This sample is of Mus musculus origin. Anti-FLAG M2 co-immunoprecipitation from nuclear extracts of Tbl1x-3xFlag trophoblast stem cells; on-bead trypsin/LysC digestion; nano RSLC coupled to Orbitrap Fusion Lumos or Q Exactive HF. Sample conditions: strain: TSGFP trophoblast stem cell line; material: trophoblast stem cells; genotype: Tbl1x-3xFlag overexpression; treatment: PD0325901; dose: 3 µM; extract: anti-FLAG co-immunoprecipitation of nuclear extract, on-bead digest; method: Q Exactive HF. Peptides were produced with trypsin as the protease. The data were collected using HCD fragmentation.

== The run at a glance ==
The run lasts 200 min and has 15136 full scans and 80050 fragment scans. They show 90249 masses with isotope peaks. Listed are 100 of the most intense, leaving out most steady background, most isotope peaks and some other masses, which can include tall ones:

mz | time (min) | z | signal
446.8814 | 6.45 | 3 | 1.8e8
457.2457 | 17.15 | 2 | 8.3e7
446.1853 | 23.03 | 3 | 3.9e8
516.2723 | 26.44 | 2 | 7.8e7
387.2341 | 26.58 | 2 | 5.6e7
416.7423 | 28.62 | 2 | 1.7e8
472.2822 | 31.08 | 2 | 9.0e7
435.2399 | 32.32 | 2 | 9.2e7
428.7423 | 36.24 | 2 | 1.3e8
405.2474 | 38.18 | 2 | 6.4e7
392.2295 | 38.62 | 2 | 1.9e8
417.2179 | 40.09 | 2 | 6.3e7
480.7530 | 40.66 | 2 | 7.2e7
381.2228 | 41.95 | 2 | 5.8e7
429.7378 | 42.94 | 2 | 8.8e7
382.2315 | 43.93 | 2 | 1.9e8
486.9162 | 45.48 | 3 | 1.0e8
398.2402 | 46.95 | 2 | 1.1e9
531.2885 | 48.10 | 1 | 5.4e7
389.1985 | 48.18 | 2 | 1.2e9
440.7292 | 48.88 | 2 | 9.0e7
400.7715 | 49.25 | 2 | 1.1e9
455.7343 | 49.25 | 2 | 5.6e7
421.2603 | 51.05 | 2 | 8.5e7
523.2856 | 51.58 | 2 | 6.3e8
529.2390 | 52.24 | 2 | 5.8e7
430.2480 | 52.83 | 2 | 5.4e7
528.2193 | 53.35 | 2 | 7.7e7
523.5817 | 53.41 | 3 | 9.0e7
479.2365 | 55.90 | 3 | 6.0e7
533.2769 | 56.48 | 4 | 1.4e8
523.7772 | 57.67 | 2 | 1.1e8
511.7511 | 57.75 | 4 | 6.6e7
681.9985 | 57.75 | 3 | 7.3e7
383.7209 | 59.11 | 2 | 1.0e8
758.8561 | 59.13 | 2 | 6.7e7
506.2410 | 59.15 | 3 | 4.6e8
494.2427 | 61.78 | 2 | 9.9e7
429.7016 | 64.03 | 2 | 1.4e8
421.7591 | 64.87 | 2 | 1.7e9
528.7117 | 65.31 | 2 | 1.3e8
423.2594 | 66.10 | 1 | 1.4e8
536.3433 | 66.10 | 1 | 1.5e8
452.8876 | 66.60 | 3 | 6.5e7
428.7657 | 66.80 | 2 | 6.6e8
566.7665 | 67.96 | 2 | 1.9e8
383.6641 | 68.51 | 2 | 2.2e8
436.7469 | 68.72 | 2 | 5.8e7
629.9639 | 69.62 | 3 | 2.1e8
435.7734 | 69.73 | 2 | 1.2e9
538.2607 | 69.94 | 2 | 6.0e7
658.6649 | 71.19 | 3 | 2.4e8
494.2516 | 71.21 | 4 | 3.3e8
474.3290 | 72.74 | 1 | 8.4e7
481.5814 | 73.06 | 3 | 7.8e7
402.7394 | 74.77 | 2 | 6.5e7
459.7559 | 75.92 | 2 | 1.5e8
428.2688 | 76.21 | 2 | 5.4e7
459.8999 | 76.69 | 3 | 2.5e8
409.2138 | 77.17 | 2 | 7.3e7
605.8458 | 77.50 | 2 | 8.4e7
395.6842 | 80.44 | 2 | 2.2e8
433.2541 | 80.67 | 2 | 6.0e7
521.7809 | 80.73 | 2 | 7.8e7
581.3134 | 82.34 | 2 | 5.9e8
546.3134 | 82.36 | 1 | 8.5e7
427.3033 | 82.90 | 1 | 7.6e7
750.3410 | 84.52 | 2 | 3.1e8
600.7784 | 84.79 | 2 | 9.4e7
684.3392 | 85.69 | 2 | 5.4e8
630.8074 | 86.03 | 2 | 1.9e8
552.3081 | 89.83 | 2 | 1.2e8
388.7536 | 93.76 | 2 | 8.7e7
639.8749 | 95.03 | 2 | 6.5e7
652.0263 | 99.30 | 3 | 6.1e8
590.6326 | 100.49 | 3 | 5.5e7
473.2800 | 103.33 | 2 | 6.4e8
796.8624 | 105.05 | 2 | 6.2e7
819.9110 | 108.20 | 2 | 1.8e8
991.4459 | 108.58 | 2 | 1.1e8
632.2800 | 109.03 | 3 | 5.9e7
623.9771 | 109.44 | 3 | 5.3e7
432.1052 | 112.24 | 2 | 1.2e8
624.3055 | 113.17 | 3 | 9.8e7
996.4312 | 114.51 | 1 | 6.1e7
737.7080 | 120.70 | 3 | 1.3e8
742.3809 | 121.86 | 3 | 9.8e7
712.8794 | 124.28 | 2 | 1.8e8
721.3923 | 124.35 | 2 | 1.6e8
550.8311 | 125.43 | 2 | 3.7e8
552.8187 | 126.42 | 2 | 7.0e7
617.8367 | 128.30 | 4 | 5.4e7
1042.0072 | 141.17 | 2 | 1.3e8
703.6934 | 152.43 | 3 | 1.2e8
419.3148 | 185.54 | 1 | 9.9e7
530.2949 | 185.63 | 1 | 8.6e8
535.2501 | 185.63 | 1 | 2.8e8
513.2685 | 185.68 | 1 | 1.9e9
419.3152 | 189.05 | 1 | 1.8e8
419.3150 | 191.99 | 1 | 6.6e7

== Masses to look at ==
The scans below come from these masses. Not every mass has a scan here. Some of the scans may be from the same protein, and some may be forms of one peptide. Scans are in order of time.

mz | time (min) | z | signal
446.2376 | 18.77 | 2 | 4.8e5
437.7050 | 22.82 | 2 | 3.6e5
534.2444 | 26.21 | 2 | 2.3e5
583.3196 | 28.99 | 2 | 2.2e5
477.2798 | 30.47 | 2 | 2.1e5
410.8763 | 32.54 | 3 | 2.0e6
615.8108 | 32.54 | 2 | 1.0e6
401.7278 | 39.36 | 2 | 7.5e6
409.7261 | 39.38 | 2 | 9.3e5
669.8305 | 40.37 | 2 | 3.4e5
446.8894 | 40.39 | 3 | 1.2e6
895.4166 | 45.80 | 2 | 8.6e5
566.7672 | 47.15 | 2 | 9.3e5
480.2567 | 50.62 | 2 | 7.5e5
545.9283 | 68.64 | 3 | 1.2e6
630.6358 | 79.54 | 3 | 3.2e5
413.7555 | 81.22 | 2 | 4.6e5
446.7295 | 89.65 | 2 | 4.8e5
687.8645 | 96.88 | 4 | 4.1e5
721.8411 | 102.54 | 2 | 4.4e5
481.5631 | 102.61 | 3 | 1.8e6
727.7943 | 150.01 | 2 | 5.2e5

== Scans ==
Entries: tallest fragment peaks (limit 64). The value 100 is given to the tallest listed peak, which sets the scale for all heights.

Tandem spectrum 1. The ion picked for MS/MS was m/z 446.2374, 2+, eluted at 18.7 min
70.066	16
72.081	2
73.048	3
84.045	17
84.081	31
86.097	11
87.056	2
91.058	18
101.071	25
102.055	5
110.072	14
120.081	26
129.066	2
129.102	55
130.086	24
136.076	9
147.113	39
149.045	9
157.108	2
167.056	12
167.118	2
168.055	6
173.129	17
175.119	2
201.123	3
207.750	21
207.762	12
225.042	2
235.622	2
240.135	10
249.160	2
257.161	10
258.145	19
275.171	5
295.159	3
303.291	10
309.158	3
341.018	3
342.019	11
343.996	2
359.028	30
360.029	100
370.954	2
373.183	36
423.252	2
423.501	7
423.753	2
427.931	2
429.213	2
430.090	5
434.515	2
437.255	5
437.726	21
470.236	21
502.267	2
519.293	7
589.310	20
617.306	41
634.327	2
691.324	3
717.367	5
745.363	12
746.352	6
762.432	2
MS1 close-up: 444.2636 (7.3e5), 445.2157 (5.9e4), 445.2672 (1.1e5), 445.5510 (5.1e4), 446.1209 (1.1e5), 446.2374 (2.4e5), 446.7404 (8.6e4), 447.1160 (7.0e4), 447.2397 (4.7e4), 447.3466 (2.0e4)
Fragment matches:
ion	m/z
imm. P	70.066
imm. E-H2O	84.045
imm. K-NH3	84.081
imm. Q	101.071
imm. E	102.055
imm. F	120.081
y1-H2O	129.102
y1-NH3	130.086
y1	147.113
b4 2+	235.622
y2-H2O	257.161
y2-NH3	258.145
y2	275.171
b5 2+	309.158
b3	373.183
parent-NH3 2+	437.726
b4	470.236
y4-NH3	502.267
y4	519.293
a5	589.310
b5	617.306
a6	717.367
b6	745.363
Proposed peptides:
1. RSEPFQK, probability 90%
Protein: HAUS augmin-like complex, subunit 6 (Haus6, Q6NV99)

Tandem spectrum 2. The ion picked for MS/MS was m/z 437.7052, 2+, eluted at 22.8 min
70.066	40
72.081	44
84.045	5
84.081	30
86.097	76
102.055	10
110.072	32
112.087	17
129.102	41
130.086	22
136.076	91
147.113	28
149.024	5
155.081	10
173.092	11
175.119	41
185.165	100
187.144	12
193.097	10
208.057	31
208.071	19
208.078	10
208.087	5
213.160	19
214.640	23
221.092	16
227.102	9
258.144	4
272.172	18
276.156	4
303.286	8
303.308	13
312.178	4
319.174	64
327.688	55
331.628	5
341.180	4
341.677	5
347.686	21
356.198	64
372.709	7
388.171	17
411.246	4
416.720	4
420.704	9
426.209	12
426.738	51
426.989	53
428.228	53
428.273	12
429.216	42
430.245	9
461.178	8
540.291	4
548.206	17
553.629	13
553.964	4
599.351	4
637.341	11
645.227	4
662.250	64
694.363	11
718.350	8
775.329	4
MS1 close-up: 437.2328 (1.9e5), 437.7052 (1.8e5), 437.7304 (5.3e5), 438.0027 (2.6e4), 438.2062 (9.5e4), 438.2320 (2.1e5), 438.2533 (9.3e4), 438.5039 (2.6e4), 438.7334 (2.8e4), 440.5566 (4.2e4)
Fragment matches:
ion	m/z
imm. V	72.081
imm. L/I	86.097
imm. H	110.072
imm. R-NH3	112.087
y1	175.119
a2	185.165
b2	213.160
y2	312.178
y5 2+	331.628
y6 2+	388.171
y3	461.178
y4	548.206
y5-NH3	645.227
y5	662.250
y6	775.329
Proposed peptides:
1. VINSC[Methylthio]HR, probability 99%
Protein: T-complex protein 1 subunit epsilon (Cct5, P80316)

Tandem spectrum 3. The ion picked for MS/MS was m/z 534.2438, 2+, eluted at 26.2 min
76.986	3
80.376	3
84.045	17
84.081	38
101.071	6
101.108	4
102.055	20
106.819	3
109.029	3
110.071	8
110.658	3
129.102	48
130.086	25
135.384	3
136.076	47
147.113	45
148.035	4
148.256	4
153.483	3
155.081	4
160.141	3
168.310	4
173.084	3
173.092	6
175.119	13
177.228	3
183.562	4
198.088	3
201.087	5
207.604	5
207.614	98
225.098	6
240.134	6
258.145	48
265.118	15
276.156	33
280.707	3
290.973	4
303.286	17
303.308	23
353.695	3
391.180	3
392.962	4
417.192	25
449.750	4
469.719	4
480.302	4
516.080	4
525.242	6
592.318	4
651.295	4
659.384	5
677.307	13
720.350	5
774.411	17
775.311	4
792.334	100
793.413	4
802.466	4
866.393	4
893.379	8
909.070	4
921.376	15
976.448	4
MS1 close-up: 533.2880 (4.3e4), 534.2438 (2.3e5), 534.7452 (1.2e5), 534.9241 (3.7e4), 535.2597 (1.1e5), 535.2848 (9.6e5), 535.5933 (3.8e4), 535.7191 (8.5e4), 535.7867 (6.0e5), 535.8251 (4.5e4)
Fragment matches:
ion	m/z
imm. E-H2O	84.045
imm. K-NH3	84.081
imm. K	101.108
imm. E	102.055
y1-H2O	129.102
y1-NH3	130.086
imm. Y	136.076
y1	147.113
y2-H2O	258.145
y2	276.156
y3	391.180
b3	417.192
parent-H2O 2+	525.242
y5	651.295
b5	677.307
b6-NH3	775.311
b6	792.334
y7-H2O	893.379
b7	921.376
Proposed peptides:
1. RMEPYDEK, probability 90%
Protein: HAUS augmin-like complex, subunit 6 (Haus6, Q6NV99)

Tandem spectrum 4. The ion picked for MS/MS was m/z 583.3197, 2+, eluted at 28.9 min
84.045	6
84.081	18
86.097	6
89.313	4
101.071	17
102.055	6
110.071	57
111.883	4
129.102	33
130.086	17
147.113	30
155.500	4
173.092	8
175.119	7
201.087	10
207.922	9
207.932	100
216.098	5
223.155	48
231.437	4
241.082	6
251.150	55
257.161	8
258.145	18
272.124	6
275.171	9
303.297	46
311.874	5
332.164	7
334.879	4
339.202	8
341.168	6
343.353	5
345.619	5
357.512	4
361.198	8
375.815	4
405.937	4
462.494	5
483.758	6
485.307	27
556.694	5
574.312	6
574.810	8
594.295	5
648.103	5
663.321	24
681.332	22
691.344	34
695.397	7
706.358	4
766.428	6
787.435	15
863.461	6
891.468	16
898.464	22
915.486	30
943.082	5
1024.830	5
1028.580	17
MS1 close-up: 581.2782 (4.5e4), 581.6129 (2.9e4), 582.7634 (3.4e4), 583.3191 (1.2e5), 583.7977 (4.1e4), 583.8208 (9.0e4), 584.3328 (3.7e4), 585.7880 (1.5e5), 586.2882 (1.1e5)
Fragment matches:
ion	m/z
imm. Q-NH3	84.045
imm. K-NH3	84.081
imm. L/I	86.097
imm. Q	101.071
imm. H	110.071
y1-H2O	129.102
y1-NH3	130.086
y1	147.113
int NT	216.098
a2	223.155
b2	251.150
y2-H2O	257.161
y2-NH3	258.145
y2	275.171
b6-H2O 2+	332.164
int PLQ	339.202
b6 2+	341.168
b3-H2O	361.198
y4	485.307
parent-H2O 2+	574.312
parent-NH3 2+	574.810
b5	594.295
b6-H2O	663.321
b6	681.332
y7	787.435
b8	891.468
y8-NH3	898.464
y8	915.486
y9	1028.580
Proposed peptides:
1. HLQNTSPLQK, probability 99%
Protein: Protein TASOR 2 (Tasor2, Q5DTT3)

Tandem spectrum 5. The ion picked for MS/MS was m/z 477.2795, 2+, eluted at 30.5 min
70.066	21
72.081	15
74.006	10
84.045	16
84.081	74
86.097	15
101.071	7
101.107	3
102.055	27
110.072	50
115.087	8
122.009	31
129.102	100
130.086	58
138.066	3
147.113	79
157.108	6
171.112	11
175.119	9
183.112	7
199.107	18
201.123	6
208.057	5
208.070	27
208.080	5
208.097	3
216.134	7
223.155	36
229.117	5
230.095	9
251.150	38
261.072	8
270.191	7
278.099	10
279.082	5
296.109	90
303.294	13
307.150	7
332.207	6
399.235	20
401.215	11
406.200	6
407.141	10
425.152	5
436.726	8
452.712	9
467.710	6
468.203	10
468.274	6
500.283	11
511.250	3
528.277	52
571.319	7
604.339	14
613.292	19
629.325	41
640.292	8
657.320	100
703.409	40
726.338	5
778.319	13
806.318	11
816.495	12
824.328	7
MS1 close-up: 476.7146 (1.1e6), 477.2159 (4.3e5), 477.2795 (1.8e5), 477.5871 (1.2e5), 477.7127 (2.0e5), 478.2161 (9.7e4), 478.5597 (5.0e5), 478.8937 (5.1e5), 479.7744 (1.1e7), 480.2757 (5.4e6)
Fragment matches:
ion	m/z
imm. V	72.081
imm. Q-NH3	84.045
imm. L/I	86.097
imm. Q	101.071
imm. H	110.072
y1-H2O	157.108
y1	175.119
a2	223.155
b2	251.150
y2-H2O	270.191
b3-H2O	332.207
y3-NH3	399.235
parent-H2O 2+	468.274
y5	604.339
y6	703.409
y7	816.495
Proposed peptides:
1. HLVTSQIR, probability 95%
Protein: HAUS augmin-like complex, subunit 6 (Haus6, Q6NV99)

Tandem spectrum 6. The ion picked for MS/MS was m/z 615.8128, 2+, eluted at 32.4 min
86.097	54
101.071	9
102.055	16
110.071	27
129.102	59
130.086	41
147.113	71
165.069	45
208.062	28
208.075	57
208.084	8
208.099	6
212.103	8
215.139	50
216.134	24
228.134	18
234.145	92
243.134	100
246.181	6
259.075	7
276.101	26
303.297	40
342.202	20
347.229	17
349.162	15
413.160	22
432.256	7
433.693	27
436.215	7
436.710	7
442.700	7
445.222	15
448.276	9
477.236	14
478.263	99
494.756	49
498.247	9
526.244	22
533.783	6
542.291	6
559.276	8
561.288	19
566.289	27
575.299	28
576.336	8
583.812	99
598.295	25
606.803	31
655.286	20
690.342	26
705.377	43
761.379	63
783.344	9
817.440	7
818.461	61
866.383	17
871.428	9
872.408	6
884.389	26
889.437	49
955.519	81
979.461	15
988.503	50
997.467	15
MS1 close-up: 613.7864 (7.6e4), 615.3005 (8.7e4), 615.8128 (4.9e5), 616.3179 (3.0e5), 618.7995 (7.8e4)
Fragment matches:
ion	m/z
imm. L/I	86.097
imm. Q	101.071
imm. E	102.055
imm. H	110.071
y1-H2O	129.102
y1-NH3	130.086
y1	147.113
b2-CH4SO	212.103
int TL	215.139
y2-H2O	216.134
y2	234.145
b2-NH3	259.075
b2	276.101
y3	347.229
b3-CH4SO	349.162
b3	413.160
b7-H2O 2+	433.693
b7 2+	442.700
y4	448.276
y8 2+	478.263
a4	498.247
b4	526.244
y9-NH3 2+	533.783
y9 2+	542.291
y5	576.336
parent-CH4SO 2+	583.812
parent-H2O 2+	606.803
b5	655.286
y6	705.377
b6	783.344
y7	818.461
b7-H2O	866.383
b7	884.389
y8	955.519
b8-H2O	979.461
b8	997.467
Proposed peptides:
1. M[Oxidation]QHLEQTLSK, probability 99%
Protein: Alpha-1-antitrypsin 1-3 (Serpina1c, Q00896) (or a close relative)
Likely interfering peptide: LEVQAEEERK (2+), giving b2 243.134, b3 342.202, y3 432.256, y5 690.342, y6 761.379, y7 889.437, y8 988.503

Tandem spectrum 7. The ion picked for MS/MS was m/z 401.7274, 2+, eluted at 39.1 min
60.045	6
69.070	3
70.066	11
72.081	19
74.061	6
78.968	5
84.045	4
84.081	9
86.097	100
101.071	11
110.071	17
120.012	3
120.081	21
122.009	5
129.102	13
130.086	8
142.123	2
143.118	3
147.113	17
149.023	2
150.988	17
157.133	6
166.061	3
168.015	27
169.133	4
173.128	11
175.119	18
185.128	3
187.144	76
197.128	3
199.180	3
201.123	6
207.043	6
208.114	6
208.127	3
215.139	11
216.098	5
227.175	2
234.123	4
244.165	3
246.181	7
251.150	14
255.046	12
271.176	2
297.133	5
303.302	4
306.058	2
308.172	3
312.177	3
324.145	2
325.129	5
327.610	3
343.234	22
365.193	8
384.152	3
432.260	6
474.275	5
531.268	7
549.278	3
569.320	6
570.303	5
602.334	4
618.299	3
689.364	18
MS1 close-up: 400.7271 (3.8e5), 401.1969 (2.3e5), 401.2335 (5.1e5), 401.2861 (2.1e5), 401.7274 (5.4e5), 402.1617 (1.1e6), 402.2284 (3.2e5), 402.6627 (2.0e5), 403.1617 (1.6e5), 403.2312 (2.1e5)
Fragment matches:
ion	m/z
imm. S	60.045
imm. P	70.066
imm. V	72.081
imm. Q-NH3	84.045
imm. K-NH3	84.081
imm. L/I	86.097
imm. Q	101.071
y1-H2O	129.102
y1-NH3	130.086
y1	147.113
a2	173.128
b2	201.123
y2	246.181
y3	343.234
y4	474.275
y5	602.334
y6	689.364
Proposed peptides:
1. ISQMPVK, probability 99%
Protein: BTB/POZ domain-containing protein KCTD5 (Kctd5, Q8VC57)

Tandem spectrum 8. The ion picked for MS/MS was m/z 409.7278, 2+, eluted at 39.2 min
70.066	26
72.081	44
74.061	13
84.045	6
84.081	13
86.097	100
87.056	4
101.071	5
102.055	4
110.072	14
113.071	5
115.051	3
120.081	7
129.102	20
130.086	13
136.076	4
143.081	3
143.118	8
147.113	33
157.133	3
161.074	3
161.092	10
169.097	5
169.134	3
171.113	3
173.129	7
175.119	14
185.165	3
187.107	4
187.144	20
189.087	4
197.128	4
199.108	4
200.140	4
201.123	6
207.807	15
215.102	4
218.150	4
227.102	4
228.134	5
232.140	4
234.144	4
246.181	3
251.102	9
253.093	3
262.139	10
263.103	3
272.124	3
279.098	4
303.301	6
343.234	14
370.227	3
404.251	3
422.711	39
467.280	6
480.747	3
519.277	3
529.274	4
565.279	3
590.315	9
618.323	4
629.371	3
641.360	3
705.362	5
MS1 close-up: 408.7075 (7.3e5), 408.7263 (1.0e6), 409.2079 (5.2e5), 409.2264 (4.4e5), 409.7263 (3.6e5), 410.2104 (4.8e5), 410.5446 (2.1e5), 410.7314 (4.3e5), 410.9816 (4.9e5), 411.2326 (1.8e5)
Against scan 7, this peptide measures about 16.00 Da heavier. Shared peaks include scan 7's b2, y1, y2 and y3. Moved by the same mass: scan 7's y5 to 618.323, y6 to 705.362.
Fragment matches:
ion	m/z
imm. P	70.066
imm. V	72.081
imm. Q-NH3	84.045
imm. K-NH3	84.081
imm. L/I	86.097
imm. Q	101.071
y1-H2O	129.102
y1-NH3	130.086
y1	147.113
int PV-CO	169.134
a2	173.129
int PV	197.128
b2	201.123
y2	246.181
y3	343.234
y5	618.323
y6-CH4SO	641.360
y6	705.362
Proposed peptides:
1. ISQM[Oxidation]PVK, probability 90%
Protein: BTB/POZ domain-containing protein KCTD5 (Kctd5, Q8VC57)

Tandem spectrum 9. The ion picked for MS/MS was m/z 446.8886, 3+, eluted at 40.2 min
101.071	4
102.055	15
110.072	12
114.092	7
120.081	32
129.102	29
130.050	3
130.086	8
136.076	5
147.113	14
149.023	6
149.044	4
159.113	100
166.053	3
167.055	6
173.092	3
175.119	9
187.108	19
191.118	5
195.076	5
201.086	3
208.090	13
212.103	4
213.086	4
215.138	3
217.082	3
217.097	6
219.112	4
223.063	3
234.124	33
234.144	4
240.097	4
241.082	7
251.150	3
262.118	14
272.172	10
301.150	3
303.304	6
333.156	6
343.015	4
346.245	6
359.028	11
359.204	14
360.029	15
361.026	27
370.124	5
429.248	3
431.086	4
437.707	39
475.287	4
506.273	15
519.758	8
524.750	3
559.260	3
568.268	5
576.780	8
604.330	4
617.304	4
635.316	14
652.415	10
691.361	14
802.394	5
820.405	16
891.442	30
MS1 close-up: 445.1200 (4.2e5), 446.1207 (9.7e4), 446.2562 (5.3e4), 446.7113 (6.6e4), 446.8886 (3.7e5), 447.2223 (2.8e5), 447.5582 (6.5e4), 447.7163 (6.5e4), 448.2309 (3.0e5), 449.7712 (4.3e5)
Fragment matches:
ion	m/z
imm. E	102.055
imm. F	120.081
y1-H2O	129.102
y1-NH3	130.086
y1	147.113
a2	159.113
int AE-CO	173.092
b2	187.108
int FA-CO	191.118
int AE	201.086
int ES	217.082
int FA	219.112
int NF-CO	234.124
int NF	262.118
b3	301.150
int NFA	333.156
y3	346.245
y8-NH3 2+	437.707
y4	475.287
y9 2+	519.758
y10-NH3 2+	568.268
y10 2+	576.780
y5	604.330
y11-H2O 2+	617.304
y6	691.361
y7-H2O	802.394
y7	820.405
y8	891.442
Proposed peptides:
1. SVNFAESEEAKK, probability 99%
Protein: Alpha-1-antitrypsin 1-3 (Serpina1c, Q00896) (or a close relative)

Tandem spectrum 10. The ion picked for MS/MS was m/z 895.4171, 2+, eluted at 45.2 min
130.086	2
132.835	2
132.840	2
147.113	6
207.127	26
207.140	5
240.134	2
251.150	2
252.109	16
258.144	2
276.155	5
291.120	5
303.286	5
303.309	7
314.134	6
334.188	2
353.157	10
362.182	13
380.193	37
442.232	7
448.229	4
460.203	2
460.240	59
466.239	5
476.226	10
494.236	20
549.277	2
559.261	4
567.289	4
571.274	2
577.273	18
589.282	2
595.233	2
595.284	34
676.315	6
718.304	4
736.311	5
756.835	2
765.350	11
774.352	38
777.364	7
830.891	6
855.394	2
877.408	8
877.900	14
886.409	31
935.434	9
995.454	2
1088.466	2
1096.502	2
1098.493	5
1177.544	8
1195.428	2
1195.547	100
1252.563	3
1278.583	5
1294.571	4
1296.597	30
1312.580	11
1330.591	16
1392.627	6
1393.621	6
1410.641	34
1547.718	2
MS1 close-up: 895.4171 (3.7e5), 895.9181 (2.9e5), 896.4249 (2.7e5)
Fragment matches:
ion	m/z
y1-NH3	130.086
y1	147.113
int LH	251.150
int HN	252.109
y2-H2O	258.144
y2	276.155
int SEP	314.134
int HNT	353.157
b3-H2O	362.182
b3	380.193
y4-H2O	442.232
y4	460.240
a4	466.239
b4-H2O	476.226
b4	494.236
a5	567.289
y5-H2O	571.274
b5-H2O	577.273
y5	589.282
b5	595.284
y6	676.315
y14-H2O 2+	765.350
y14 2+	774.352
y7	777.364
y15 2+	830.891
b7	855.394
parent-H2O 2+	886.409
y9	935.434
b9-H2O	995.454
b10-H2O	1096.502
y10	1098.493
y11-H2O	1177.544
y11	1195.547
y12-H2O	1278.583
y12	1296.597
b12-H2O	1312.580
b12	1330.591
y13-H2O	1392.627
y13-NH3	1393.621
y13	1410.641
Proposed peptides:
1. ELHNTPYGTTSEPSEK, probability 99%
Protein: BTB/POZ domain-containing protein KCTD5 (Kctd5, Q8VC57)

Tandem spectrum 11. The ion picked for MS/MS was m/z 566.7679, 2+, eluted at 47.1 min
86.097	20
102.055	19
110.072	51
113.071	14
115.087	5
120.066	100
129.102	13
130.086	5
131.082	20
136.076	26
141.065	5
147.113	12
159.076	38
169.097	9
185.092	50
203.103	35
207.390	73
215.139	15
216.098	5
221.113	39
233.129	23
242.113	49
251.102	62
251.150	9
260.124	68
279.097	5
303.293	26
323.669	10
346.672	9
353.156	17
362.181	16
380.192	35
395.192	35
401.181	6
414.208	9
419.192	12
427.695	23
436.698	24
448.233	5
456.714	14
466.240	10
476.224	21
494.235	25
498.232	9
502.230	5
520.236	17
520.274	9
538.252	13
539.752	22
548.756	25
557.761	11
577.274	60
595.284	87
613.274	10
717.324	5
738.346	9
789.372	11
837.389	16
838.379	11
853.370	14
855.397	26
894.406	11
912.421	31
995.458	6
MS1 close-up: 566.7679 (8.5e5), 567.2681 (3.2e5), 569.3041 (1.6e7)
Against scan 10, this peptide measures about 657.30 Da lighter. The peaks in common include scan 10's b3, b4, b5 and b7. Shifted by that mass: scan 10's y7 to 120.066 (y1 here), y11 to 538.252 (y5 here).
Fragment matches:
ion	m/z
imm. L/I	86.097
a1	102.055
imm. H	110.072
y1	120.066
int GT-CO	131.082
imm. Y	136.076
int GT-H2O	141.065
int GT	159.076
y2-H2O	203.103
a2	215.139
int NT	216.098
y2	221.113
int LH	251.150
y3-H2O	260.124
b6 2+	346.672
int HNT	353.156
b3-H2O	362.181
b3	380.192
int TPYG	419.192
y8-H2O 2+	436.698
b8 2+	456.714
a4	466.240
b4-H2O	476.224
b4	494.235
b9-H2O 2+	498.232
y5-H2O	520.236
y5	538.252
parent-H2O 2+	557.761
b5-H2O	577.274
b5	595.284
b7-H2O	837.389
b7-NH3	838.379
b7	855.397
b8-H2O	894.406
b8	912.421
b9-H2O	995.458
Proposed peptides:
1. ELHNTPYGTT, probability 99%
Protein: BTB/POZ domain-containing protein KCTD5 (Kctd5, Q8VC57)

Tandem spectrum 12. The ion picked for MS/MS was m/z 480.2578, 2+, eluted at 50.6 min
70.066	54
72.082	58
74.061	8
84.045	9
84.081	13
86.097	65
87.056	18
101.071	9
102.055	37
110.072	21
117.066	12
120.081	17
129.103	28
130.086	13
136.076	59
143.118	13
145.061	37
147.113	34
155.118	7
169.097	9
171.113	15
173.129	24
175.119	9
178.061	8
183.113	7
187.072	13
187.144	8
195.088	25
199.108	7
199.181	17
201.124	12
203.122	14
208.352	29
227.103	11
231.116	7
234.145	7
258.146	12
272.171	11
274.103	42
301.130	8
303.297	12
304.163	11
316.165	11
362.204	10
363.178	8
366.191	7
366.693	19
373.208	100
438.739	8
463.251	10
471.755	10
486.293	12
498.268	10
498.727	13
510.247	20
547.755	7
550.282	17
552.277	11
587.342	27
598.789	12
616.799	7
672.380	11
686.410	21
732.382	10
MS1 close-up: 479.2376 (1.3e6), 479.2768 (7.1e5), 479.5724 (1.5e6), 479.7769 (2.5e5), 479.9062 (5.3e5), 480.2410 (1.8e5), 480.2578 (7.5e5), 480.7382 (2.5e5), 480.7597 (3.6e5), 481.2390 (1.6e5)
Fragment matches:
ion	m/z
imm. P	70.066
imm. V	72.082
imm. T	74.061
imm. E-H2O	84.045
imm. K-NH3	84.081
imm. L/I	86.097
imm. E	102.055
a2	117.066
y1-H2O	129.103
y1-NH3	130.086
b2	145.061
y1	147.113
int VT-CO	173.129
int VT-H2O	183.113
int GE	187.072
int PE-CO	199.108
int VT	201.124
int PE	227.103
y2-H2O	258.146
b3	274.103
y3	373.208
y4	486.293
y5	587.342
y6	686.410
Proposed peptides:
1. SGEVTIPEK, probability 99%
Protein: Protein TASOR 2 (Tasor2, Q5DTT3)

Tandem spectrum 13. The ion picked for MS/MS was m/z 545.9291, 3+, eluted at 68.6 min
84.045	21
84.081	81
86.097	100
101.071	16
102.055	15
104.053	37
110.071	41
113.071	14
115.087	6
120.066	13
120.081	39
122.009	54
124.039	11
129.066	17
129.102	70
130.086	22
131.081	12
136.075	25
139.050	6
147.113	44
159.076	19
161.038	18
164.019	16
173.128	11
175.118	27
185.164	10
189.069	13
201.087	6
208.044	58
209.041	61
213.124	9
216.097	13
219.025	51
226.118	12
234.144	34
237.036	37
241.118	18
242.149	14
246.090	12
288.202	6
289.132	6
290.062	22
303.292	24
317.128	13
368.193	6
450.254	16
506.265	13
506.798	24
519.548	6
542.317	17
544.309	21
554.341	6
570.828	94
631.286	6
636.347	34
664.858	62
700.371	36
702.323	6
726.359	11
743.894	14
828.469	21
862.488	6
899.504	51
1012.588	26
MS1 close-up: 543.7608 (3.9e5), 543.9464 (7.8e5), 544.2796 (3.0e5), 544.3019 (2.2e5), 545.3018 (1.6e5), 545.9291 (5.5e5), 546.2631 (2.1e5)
Fragment matches:
ion	m/z
imm. Q-NH3	84.045
imm. K-NH3	84.081
imm. L/I	86.097
imm. Q	101.071
imm. M	104.053
a1	122.009
int AG	129.066
y1-H2O	129.102
y1-NH3	130.086
int SA-CO	131.081
y1	147.113
int SA	159.076
int GM	189.069
a2	209.041
int SAG	216.097
b2-H2O	219.025
y2	234.144
b2	237.036
int GAL	242.149
int GMG	246.090
b3-H2O	290.062
int AGMG	317.128
y9 2+	450.254
y10 2+	506.798
y11 2+	542.317
y6	544.309
y12 2+	570.828
y13 2+	636.347
y14 2+	664.858
y15 2+	700.371
y16 2+	743.894
y8	828.469
y9	899.504
y10	1012.588
Proposed peptides:
1. C[Methylthio]SAGMGALAQRPGGVSK, probability 99%
Protein: BTB/POZ domain-containing protein KCTD5 (Kctd5, Q8VC57)

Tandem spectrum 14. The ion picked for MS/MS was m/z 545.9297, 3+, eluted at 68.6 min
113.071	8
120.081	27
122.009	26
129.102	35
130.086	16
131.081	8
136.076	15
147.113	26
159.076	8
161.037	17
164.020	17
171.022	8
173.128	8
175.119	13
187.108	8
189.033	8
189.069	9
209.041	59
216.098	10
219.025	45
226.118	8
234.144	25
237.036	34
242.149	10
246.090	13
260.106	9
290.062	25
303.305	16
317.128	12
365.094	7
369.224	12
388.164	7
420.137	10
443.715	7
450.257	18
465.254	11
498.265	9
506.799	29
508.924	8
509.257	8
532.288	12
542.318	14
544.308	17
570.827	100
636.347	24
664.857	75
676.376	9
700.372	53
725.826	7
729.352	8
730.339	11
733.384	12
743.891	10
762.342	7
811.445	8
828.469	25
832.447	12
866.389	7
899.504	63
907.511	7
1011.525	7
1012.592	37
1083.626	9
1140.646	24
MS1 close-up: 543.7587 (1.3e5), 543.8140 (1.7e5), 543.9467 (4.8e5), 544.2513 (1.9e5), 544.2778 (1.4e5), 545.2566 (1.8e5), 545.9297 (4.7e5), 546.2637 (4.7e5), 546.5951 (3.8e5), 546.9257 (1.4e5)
The same precursor as scan 13 and at about the same time. The peaks in common include scan 13's y10, y10 2+, y11 2+, y12 2+, y13 2+, y14 2+, y15 2+ and y16 2+.
Fragment matches:
ion	m/z
a1	122.009
y1-H2O	129.102
y1-NH3	130.086
int SA-CO	131.081
y1	147.113
int SA	159.076
y4-NH3 2+	187.108
int GM	189.069
a2	209.041
int SAG	216.098
b2-H2O	219.025
y2	234.144
b2	237.036
int GAL	242.149
int GMG	246.090
int AGM	260.106
b3-H2O	290.062
int AGMG	317.128
b4	365.094
y9 2+	450.257
y10 2+	506.799
y11 2+	542.318
y6	544.308
y12 2+	570.827
y13 2+	636.347
y14 2+	664.857
y15 2+	700.372
y16 2+	743.891
y8-NH3	811.445
y8	828.469
y9	899.504
y10	1012.592
y11	1083.626
y12	1140.646
Proposed peptides:
1. C[Methylthio]SAGMGALAQRPGGVSK, probability 99%
Protein: BTB/POZ domain-containing protein KCTD5 (Kctd5, Q8VC57)

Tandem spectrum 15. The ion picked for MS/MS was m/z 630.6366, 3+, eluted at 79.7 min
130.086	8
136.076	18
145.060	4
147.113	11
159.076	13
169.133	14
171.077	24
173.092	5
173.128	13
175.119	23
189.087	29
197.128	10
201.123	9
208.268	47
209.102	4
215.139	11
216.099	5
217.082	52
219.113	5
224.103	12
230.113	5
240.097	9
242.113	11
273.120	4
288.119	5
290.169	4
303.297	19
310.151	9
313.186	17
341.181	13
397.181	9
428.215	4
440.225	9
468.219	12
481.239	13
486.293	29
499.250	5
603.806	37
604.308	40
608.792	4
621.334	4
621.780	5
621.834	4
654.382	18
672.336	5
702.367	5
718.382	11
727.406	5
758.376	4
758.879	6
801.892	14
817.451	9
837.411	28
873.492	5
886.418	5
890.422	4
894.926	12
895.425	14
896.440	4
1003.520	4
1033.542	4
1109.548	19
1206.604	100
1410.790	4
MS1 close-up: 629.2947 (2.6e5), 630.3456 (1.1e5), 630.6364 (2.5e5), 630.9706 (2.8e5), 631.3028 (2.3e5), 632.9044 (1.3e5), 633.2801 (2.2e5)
Fragment matches:
ion	m/z
imm. Y	136.076
int AS	159.076
int TA	173.092
y1	175.119
a2	189.087
int AH	209.102
b2	217.082
b3	288.119
int TAH	310.151
int STAH	397.181
y9 2+	603.806
y9 2+ isotope	604.308
y10 2+	672.336
y5	702.367
y12 2+	758.376
y12 2+ isotope	758.879
y13 2+	801.892
y14 2+	837.411
y15-NH3 2+	886.418
y15 2+	894.926
y15 2+ isotope	895.425
y8	1109.548
y9	1206.604
Proposed peptides:
1. TDASTAHPPFYYNIHR, probability 99%
Protein: tRNA (guanine(27)-N(2))-dimethyltransferase (Trmt1l, A2RSY6)

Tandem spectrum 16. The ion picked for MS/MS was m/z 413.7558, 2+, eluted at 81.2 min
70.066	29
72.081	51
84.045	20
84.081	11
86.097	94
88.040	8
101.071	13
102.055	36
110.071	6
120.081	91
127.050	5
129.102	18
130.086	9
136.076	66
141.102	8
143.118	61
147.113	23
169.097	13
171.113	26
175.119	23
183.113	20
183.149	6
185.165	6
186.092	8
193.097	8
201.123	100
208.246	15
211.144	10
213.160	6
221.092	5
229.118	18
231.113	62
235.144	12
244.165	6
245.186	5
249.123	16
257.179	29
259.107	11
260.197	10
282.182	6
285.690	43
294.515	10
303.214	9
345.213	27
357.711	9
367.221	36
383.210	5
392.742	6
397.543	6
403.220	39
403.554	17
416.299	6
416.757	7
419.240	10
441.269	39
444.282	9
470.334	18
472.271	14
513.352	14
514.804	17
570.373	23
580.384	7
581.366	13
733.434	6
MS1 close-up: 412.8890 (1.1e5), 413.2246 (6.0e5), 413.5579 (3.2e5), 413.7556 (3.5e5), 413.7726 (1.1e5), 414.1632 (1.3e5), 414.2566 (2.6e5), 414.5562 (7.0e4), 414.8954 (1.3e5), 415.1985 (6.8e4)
Fragment matches:
ion	m/z
imm. P	70.066
imm. Q-NH3	84.045
imm. K-NH3	84.081
imm. L/I	86.097
a1	88.040
imm. Q	101.071
y1-H2O	129.102
y1-NH3	130.086
y1	147.113
a2	201.123
b2	229.118
y2	260.197
y4	470.334
y5-NH3	581.366
Proposed peptides:
1. DIQPLIK, probability 65%
2. none of these, probability 35%
Protein: tRNA (guanine(27)-N(2))-dimethyltransferase (Trmt1l, A2RSY6) (or a close relative), if the peptide is right
Likely interfering peptide: EFEVYGPIKR (3+), giving y1 175.119, y2 303.214, y3 416.299, y4 513.352, y5 570.373, y6 733.434

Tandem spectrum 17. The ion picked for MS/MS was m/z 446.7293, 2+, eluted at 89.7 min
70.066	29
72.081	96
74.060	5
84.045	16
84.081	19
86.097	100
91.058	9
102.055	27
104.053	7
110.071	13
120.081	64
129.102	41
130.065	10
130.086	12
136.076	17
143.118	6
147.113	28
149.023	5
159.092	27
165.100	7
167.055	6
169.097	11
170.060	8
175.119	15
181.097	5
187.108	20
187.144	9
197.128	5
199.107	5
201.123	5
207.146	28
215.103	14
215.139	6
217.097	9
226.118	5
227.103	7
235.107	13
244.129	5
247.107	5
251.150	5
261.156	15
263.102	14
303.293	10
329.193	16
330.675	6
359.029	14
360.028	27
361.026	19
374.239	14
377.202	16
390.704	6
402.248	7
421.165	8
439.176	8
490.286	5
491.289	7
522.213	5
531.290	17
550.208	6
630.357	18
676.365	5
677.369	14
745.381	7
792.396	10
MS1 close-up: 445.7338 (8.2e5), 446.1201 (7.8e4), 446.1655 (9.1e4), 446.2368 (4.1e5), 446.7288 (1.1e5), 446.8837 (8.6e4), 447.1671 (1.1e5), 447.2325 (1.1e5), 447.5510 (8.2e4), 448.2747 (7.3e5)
Fragment matches:
ion	m/z
imm. V	72.081
imm. E-H2O	84.045
imm. L/I	86.097
imm. E	102.055
imm. F	120.081
y1	175.119
a2	235.107
b2	263.102
y3	402.248
y4	531.290
y5	630.357
y6	745.381
Proposed peptides:
1. FDVENLR, probability 98%
Protein: Protein TASOR 2 (Tasor2, Q5DTT3)

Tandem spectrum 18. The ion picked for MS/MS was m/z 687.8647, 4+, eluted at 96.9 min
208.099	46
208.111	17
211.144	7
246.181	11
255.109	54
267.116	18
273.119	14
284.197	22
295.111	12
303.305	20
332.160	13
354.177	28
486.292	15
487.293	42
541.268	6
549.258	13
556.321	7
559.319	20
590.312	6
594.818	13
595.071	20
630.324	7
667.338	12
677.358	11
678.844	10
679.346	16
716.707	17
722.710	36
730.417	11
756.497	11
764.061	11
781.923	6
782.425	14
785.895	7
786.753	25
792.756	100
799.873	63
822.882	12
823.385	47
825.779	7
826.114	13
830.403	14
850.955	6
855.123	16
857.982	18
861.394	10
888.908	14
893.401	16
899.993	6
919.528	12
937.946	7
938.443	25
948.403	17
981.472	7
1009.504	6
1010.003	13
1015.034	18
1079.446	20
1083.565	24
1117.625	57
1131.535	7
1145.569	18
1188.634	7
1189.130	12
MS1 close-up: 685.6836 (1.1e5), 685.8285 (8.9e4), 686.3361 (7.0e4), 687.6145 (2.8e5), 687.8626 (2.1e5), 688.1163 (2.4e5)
Fragment matches:
ion	m/z
y2	246.181
b3-H2O	255.109
b3	273.119
b4-H2O	354.177
y10 2+	559.319
int PTGFNI	630.324
int PIHTEV	677.358
y19 3+	722.710
y14 2+	781.923
y14 2+ isotope	782.425
y21 3+	792.756
y22 3+	825.779
y22 3+ isotope	826.114
y16 2+	899.993
y8	919.528
y18 2+	1015.034
y19 2+	1083.565
y10	1117.625
y21 2+	1188.634
y21 2+ isotope	1189.130
Proposed peptides:
1. NASVPIHTEVHTTDKPTGFNIELVK selected as M+1, probability 90%
Protein: Protein TASOR 2 (Tasor2, Q5DTT3)

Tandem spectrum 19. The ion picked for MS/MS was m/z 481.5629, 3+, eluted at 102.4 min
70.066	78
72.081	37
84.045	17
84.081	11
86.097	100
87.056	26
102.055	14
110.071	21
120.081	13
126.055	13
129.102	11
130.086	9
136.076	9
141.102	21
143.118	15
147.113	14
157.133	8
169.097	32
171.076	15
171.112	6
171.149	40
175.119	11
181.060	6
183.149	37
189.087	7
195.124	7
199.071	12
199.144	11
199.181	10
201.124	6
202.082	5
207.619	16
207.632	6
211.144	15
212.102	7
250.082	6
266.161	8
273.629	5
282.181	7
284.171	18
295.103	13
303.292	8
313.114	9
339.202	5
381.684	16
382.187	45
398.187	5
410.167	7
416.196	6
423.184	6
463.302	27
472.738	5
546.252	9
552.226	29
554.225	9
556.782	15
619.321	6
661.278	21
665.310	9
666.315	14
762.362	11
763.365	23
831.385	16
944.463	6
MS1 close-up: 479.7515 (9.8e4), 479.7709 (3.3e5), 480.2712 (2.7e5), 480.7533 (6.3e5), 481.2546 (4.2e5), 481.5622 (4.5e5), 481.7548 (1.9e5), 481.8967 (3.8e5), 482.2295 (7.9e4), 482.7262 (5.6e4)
Fragment matches:
ion	m/z
imm. P	70.066
imm. E-H2O	84.045
imm. K-NH3	84.081
imm. L/I	86.097
imm. N	87.056
a1	102.055
imm. H	110.071
y1-H2O	129.102
y1-NH3	130.086
y1	147.113
a2	189.087
b2-H2O	199.071
y2-H2O	266.161
y4 2+	273.629
int PAL	282.181
y2	284.171
b3-H2O	313.114
int PALG	339.202
b4-H2O	410.167
y7 2+	416.196
y8 2+	472.738
y4	546.252
y10 2+	556.782
y5	661.278
y7	831.385
y8	944.463
Proposed peptides:
1. ESNPALGIDC[Methylthio]LHK, probability 99%
Protein: T-complex protein 1 subunit epsilon (Cct5, P80316)
Likely interfering peptide: VVPIEVC[Methylthio]R (2+), giving y1 175.119, b2 199.144, y3 423.184, y4 552.226, y5 665.310, y6 762.362

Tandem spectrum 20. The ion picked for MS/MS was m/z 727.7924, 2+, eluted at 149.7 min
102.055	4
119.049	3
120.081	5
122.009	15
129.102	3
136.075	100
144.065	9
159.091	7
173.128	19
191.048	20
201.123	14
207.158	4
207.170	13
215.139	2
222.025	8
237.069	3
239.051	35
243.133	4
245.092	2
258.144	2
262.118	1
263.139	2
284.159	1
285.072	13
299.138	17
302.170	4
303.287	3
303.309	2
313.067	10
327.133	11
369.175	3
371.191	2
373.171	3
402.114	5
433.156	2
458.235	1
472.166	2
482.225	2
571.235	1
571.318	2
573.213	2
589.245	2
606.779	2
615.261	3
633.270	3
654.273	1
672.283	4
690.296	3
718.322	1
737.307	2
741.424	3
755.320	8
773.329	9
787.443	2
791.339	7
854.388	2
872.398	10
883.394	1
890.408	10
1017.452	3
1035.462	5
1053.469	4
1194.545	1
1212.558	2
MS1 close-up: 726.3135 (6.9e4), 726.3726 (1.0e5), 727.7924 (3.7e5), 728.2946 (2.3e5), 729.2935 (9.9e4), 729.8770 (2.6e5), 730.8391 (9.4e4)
Fragment matches:
ion	m/z
imm. E	102.055
imm. Y	136.075
a2	173.128
b2	201.123
int LT	215.139
y2	239.051
int SAV	258.144
int VY	263.139
b3-H2O	284.159
int YC[Methylthio]-CO	285.072
int YY-CO	299.138
b3	302.170
int YC[Methylthio]	313.067
int YY	327.133
b4-H2O	371.191
int DSAV	373.171
y3	402.114
int TSED	433.156
b6-H2O	615.261
b6	633.270
b8-H2O	773.329
b8	791.339
b9-H2O	872.398
b9	890.408
b10-H2O	1035.462
b10	1053.469
Proposed peptides:
1. SLTSEDSAVYYC[Methylthio]A, probability 99%
Protein: HC protein (HC, A0A0C6E3V3) (or a close relative)

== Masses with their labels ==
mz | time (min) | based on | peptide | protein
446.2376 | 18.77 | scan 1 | RSEPFQK | Haus6
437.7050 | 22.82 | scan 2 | VINSC[Methylthio]HR | Cct5
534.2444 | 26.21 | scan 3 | RMEPYDEK | Haus6
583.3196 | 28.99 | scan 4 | HLQNTSPLQK | Tasor2
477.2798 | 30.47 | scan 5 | HLVTSQIR | Haus6
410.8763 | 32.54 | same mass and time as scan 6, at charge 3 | M[Oxidation]QHLEQTLSK | Serpina1c (or a close relative)
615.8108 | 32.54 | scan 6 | M[Oxidation]QHLEQTLSK | Serpina1c (or a close relative)
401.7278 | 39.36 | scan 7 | ISQMPVK | Kctd5
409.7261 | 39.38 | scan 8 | ISQM[Oxidation]PVK | Kctd5
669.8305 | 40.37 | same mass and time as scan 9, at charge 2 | SVNFAESEEAKK | Serpina1c (or a close relative)
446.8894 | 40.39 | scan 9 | SVNFAESEEAKK | Serpina1c (or a close relative)
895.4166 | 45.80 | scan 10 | ELHNTPYGTTSEPSEK | Kctd5
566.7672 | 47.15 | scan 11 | ELHNTPYGTT | Kctd5
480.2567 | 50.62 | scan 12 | SGEVTIPEK | Tasor2
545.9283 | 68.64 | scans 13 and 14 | C[Methylthio]SAGMGALAQRPGGVSK | Kctd5
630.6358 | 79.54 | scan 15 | TDASTAHPPFYYNIHR | Trmt1l
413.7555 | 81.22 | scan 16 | DIQPLIK (uncertain) | Trmt1l (or a close relative), if the peptide is right
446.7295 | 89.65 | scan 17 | FDVENLR | Tasor2
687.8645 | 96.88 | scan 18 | NASVPIHTEVHTTDKPTGFNIELVK selected as M+1 | Tasor2
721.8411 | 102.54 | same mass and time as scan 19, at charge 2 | ESNPALGIDC[Methylthio]LHK | Cct5
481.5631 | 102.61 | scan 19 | ESNPALGIDC[Methylthio]LHK | Cct5
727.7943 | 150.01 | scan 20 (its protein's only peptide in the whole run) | SLTSEDSAVYYC[Methylthio]A | HC protein (A0A0C6E3V3) (or a close relative) (rests on one peptide)

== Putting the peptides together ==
- Scans 1, 3 and 5: 3 peptides of HAUS augmin-like complex, subunit 6 (Haus6, Q6NV99). These scans cover residues 216-223, 527-533 and 663-670 of its 933 residues.
- Scans 2 and 19: 2 peptides of T-complex protein 1 subunit epsilon (Cct5, P80316). These scans cover residues 177-183 and 484-496 of its 541 residues.
- Scans 4, 12, 17 and 18: 4 peptides of Protein TASOR 2 (Tasor2, Q5DTT3). These scans cover residues 693-702, 1055-1079, 1413-1421 and 1804-1810 of its 2382 residues.
- Scans 6 and 9: 2 peptides of Alpha-1-antitrypsin 1-3 (Serpina1c, Q00896). These scans cover residues 162-173 and 278-287 of its 412 residues. Each could also come from a close relative.
- Scans 7, 8, 10, 11, 13 and 14: 4 peptides of BTB/POZ domain-containing protein KCTD5 (Kctd5, Q8VC57). These scans cover residues 28-44, 149-155 and 208-223 of its 234 residues.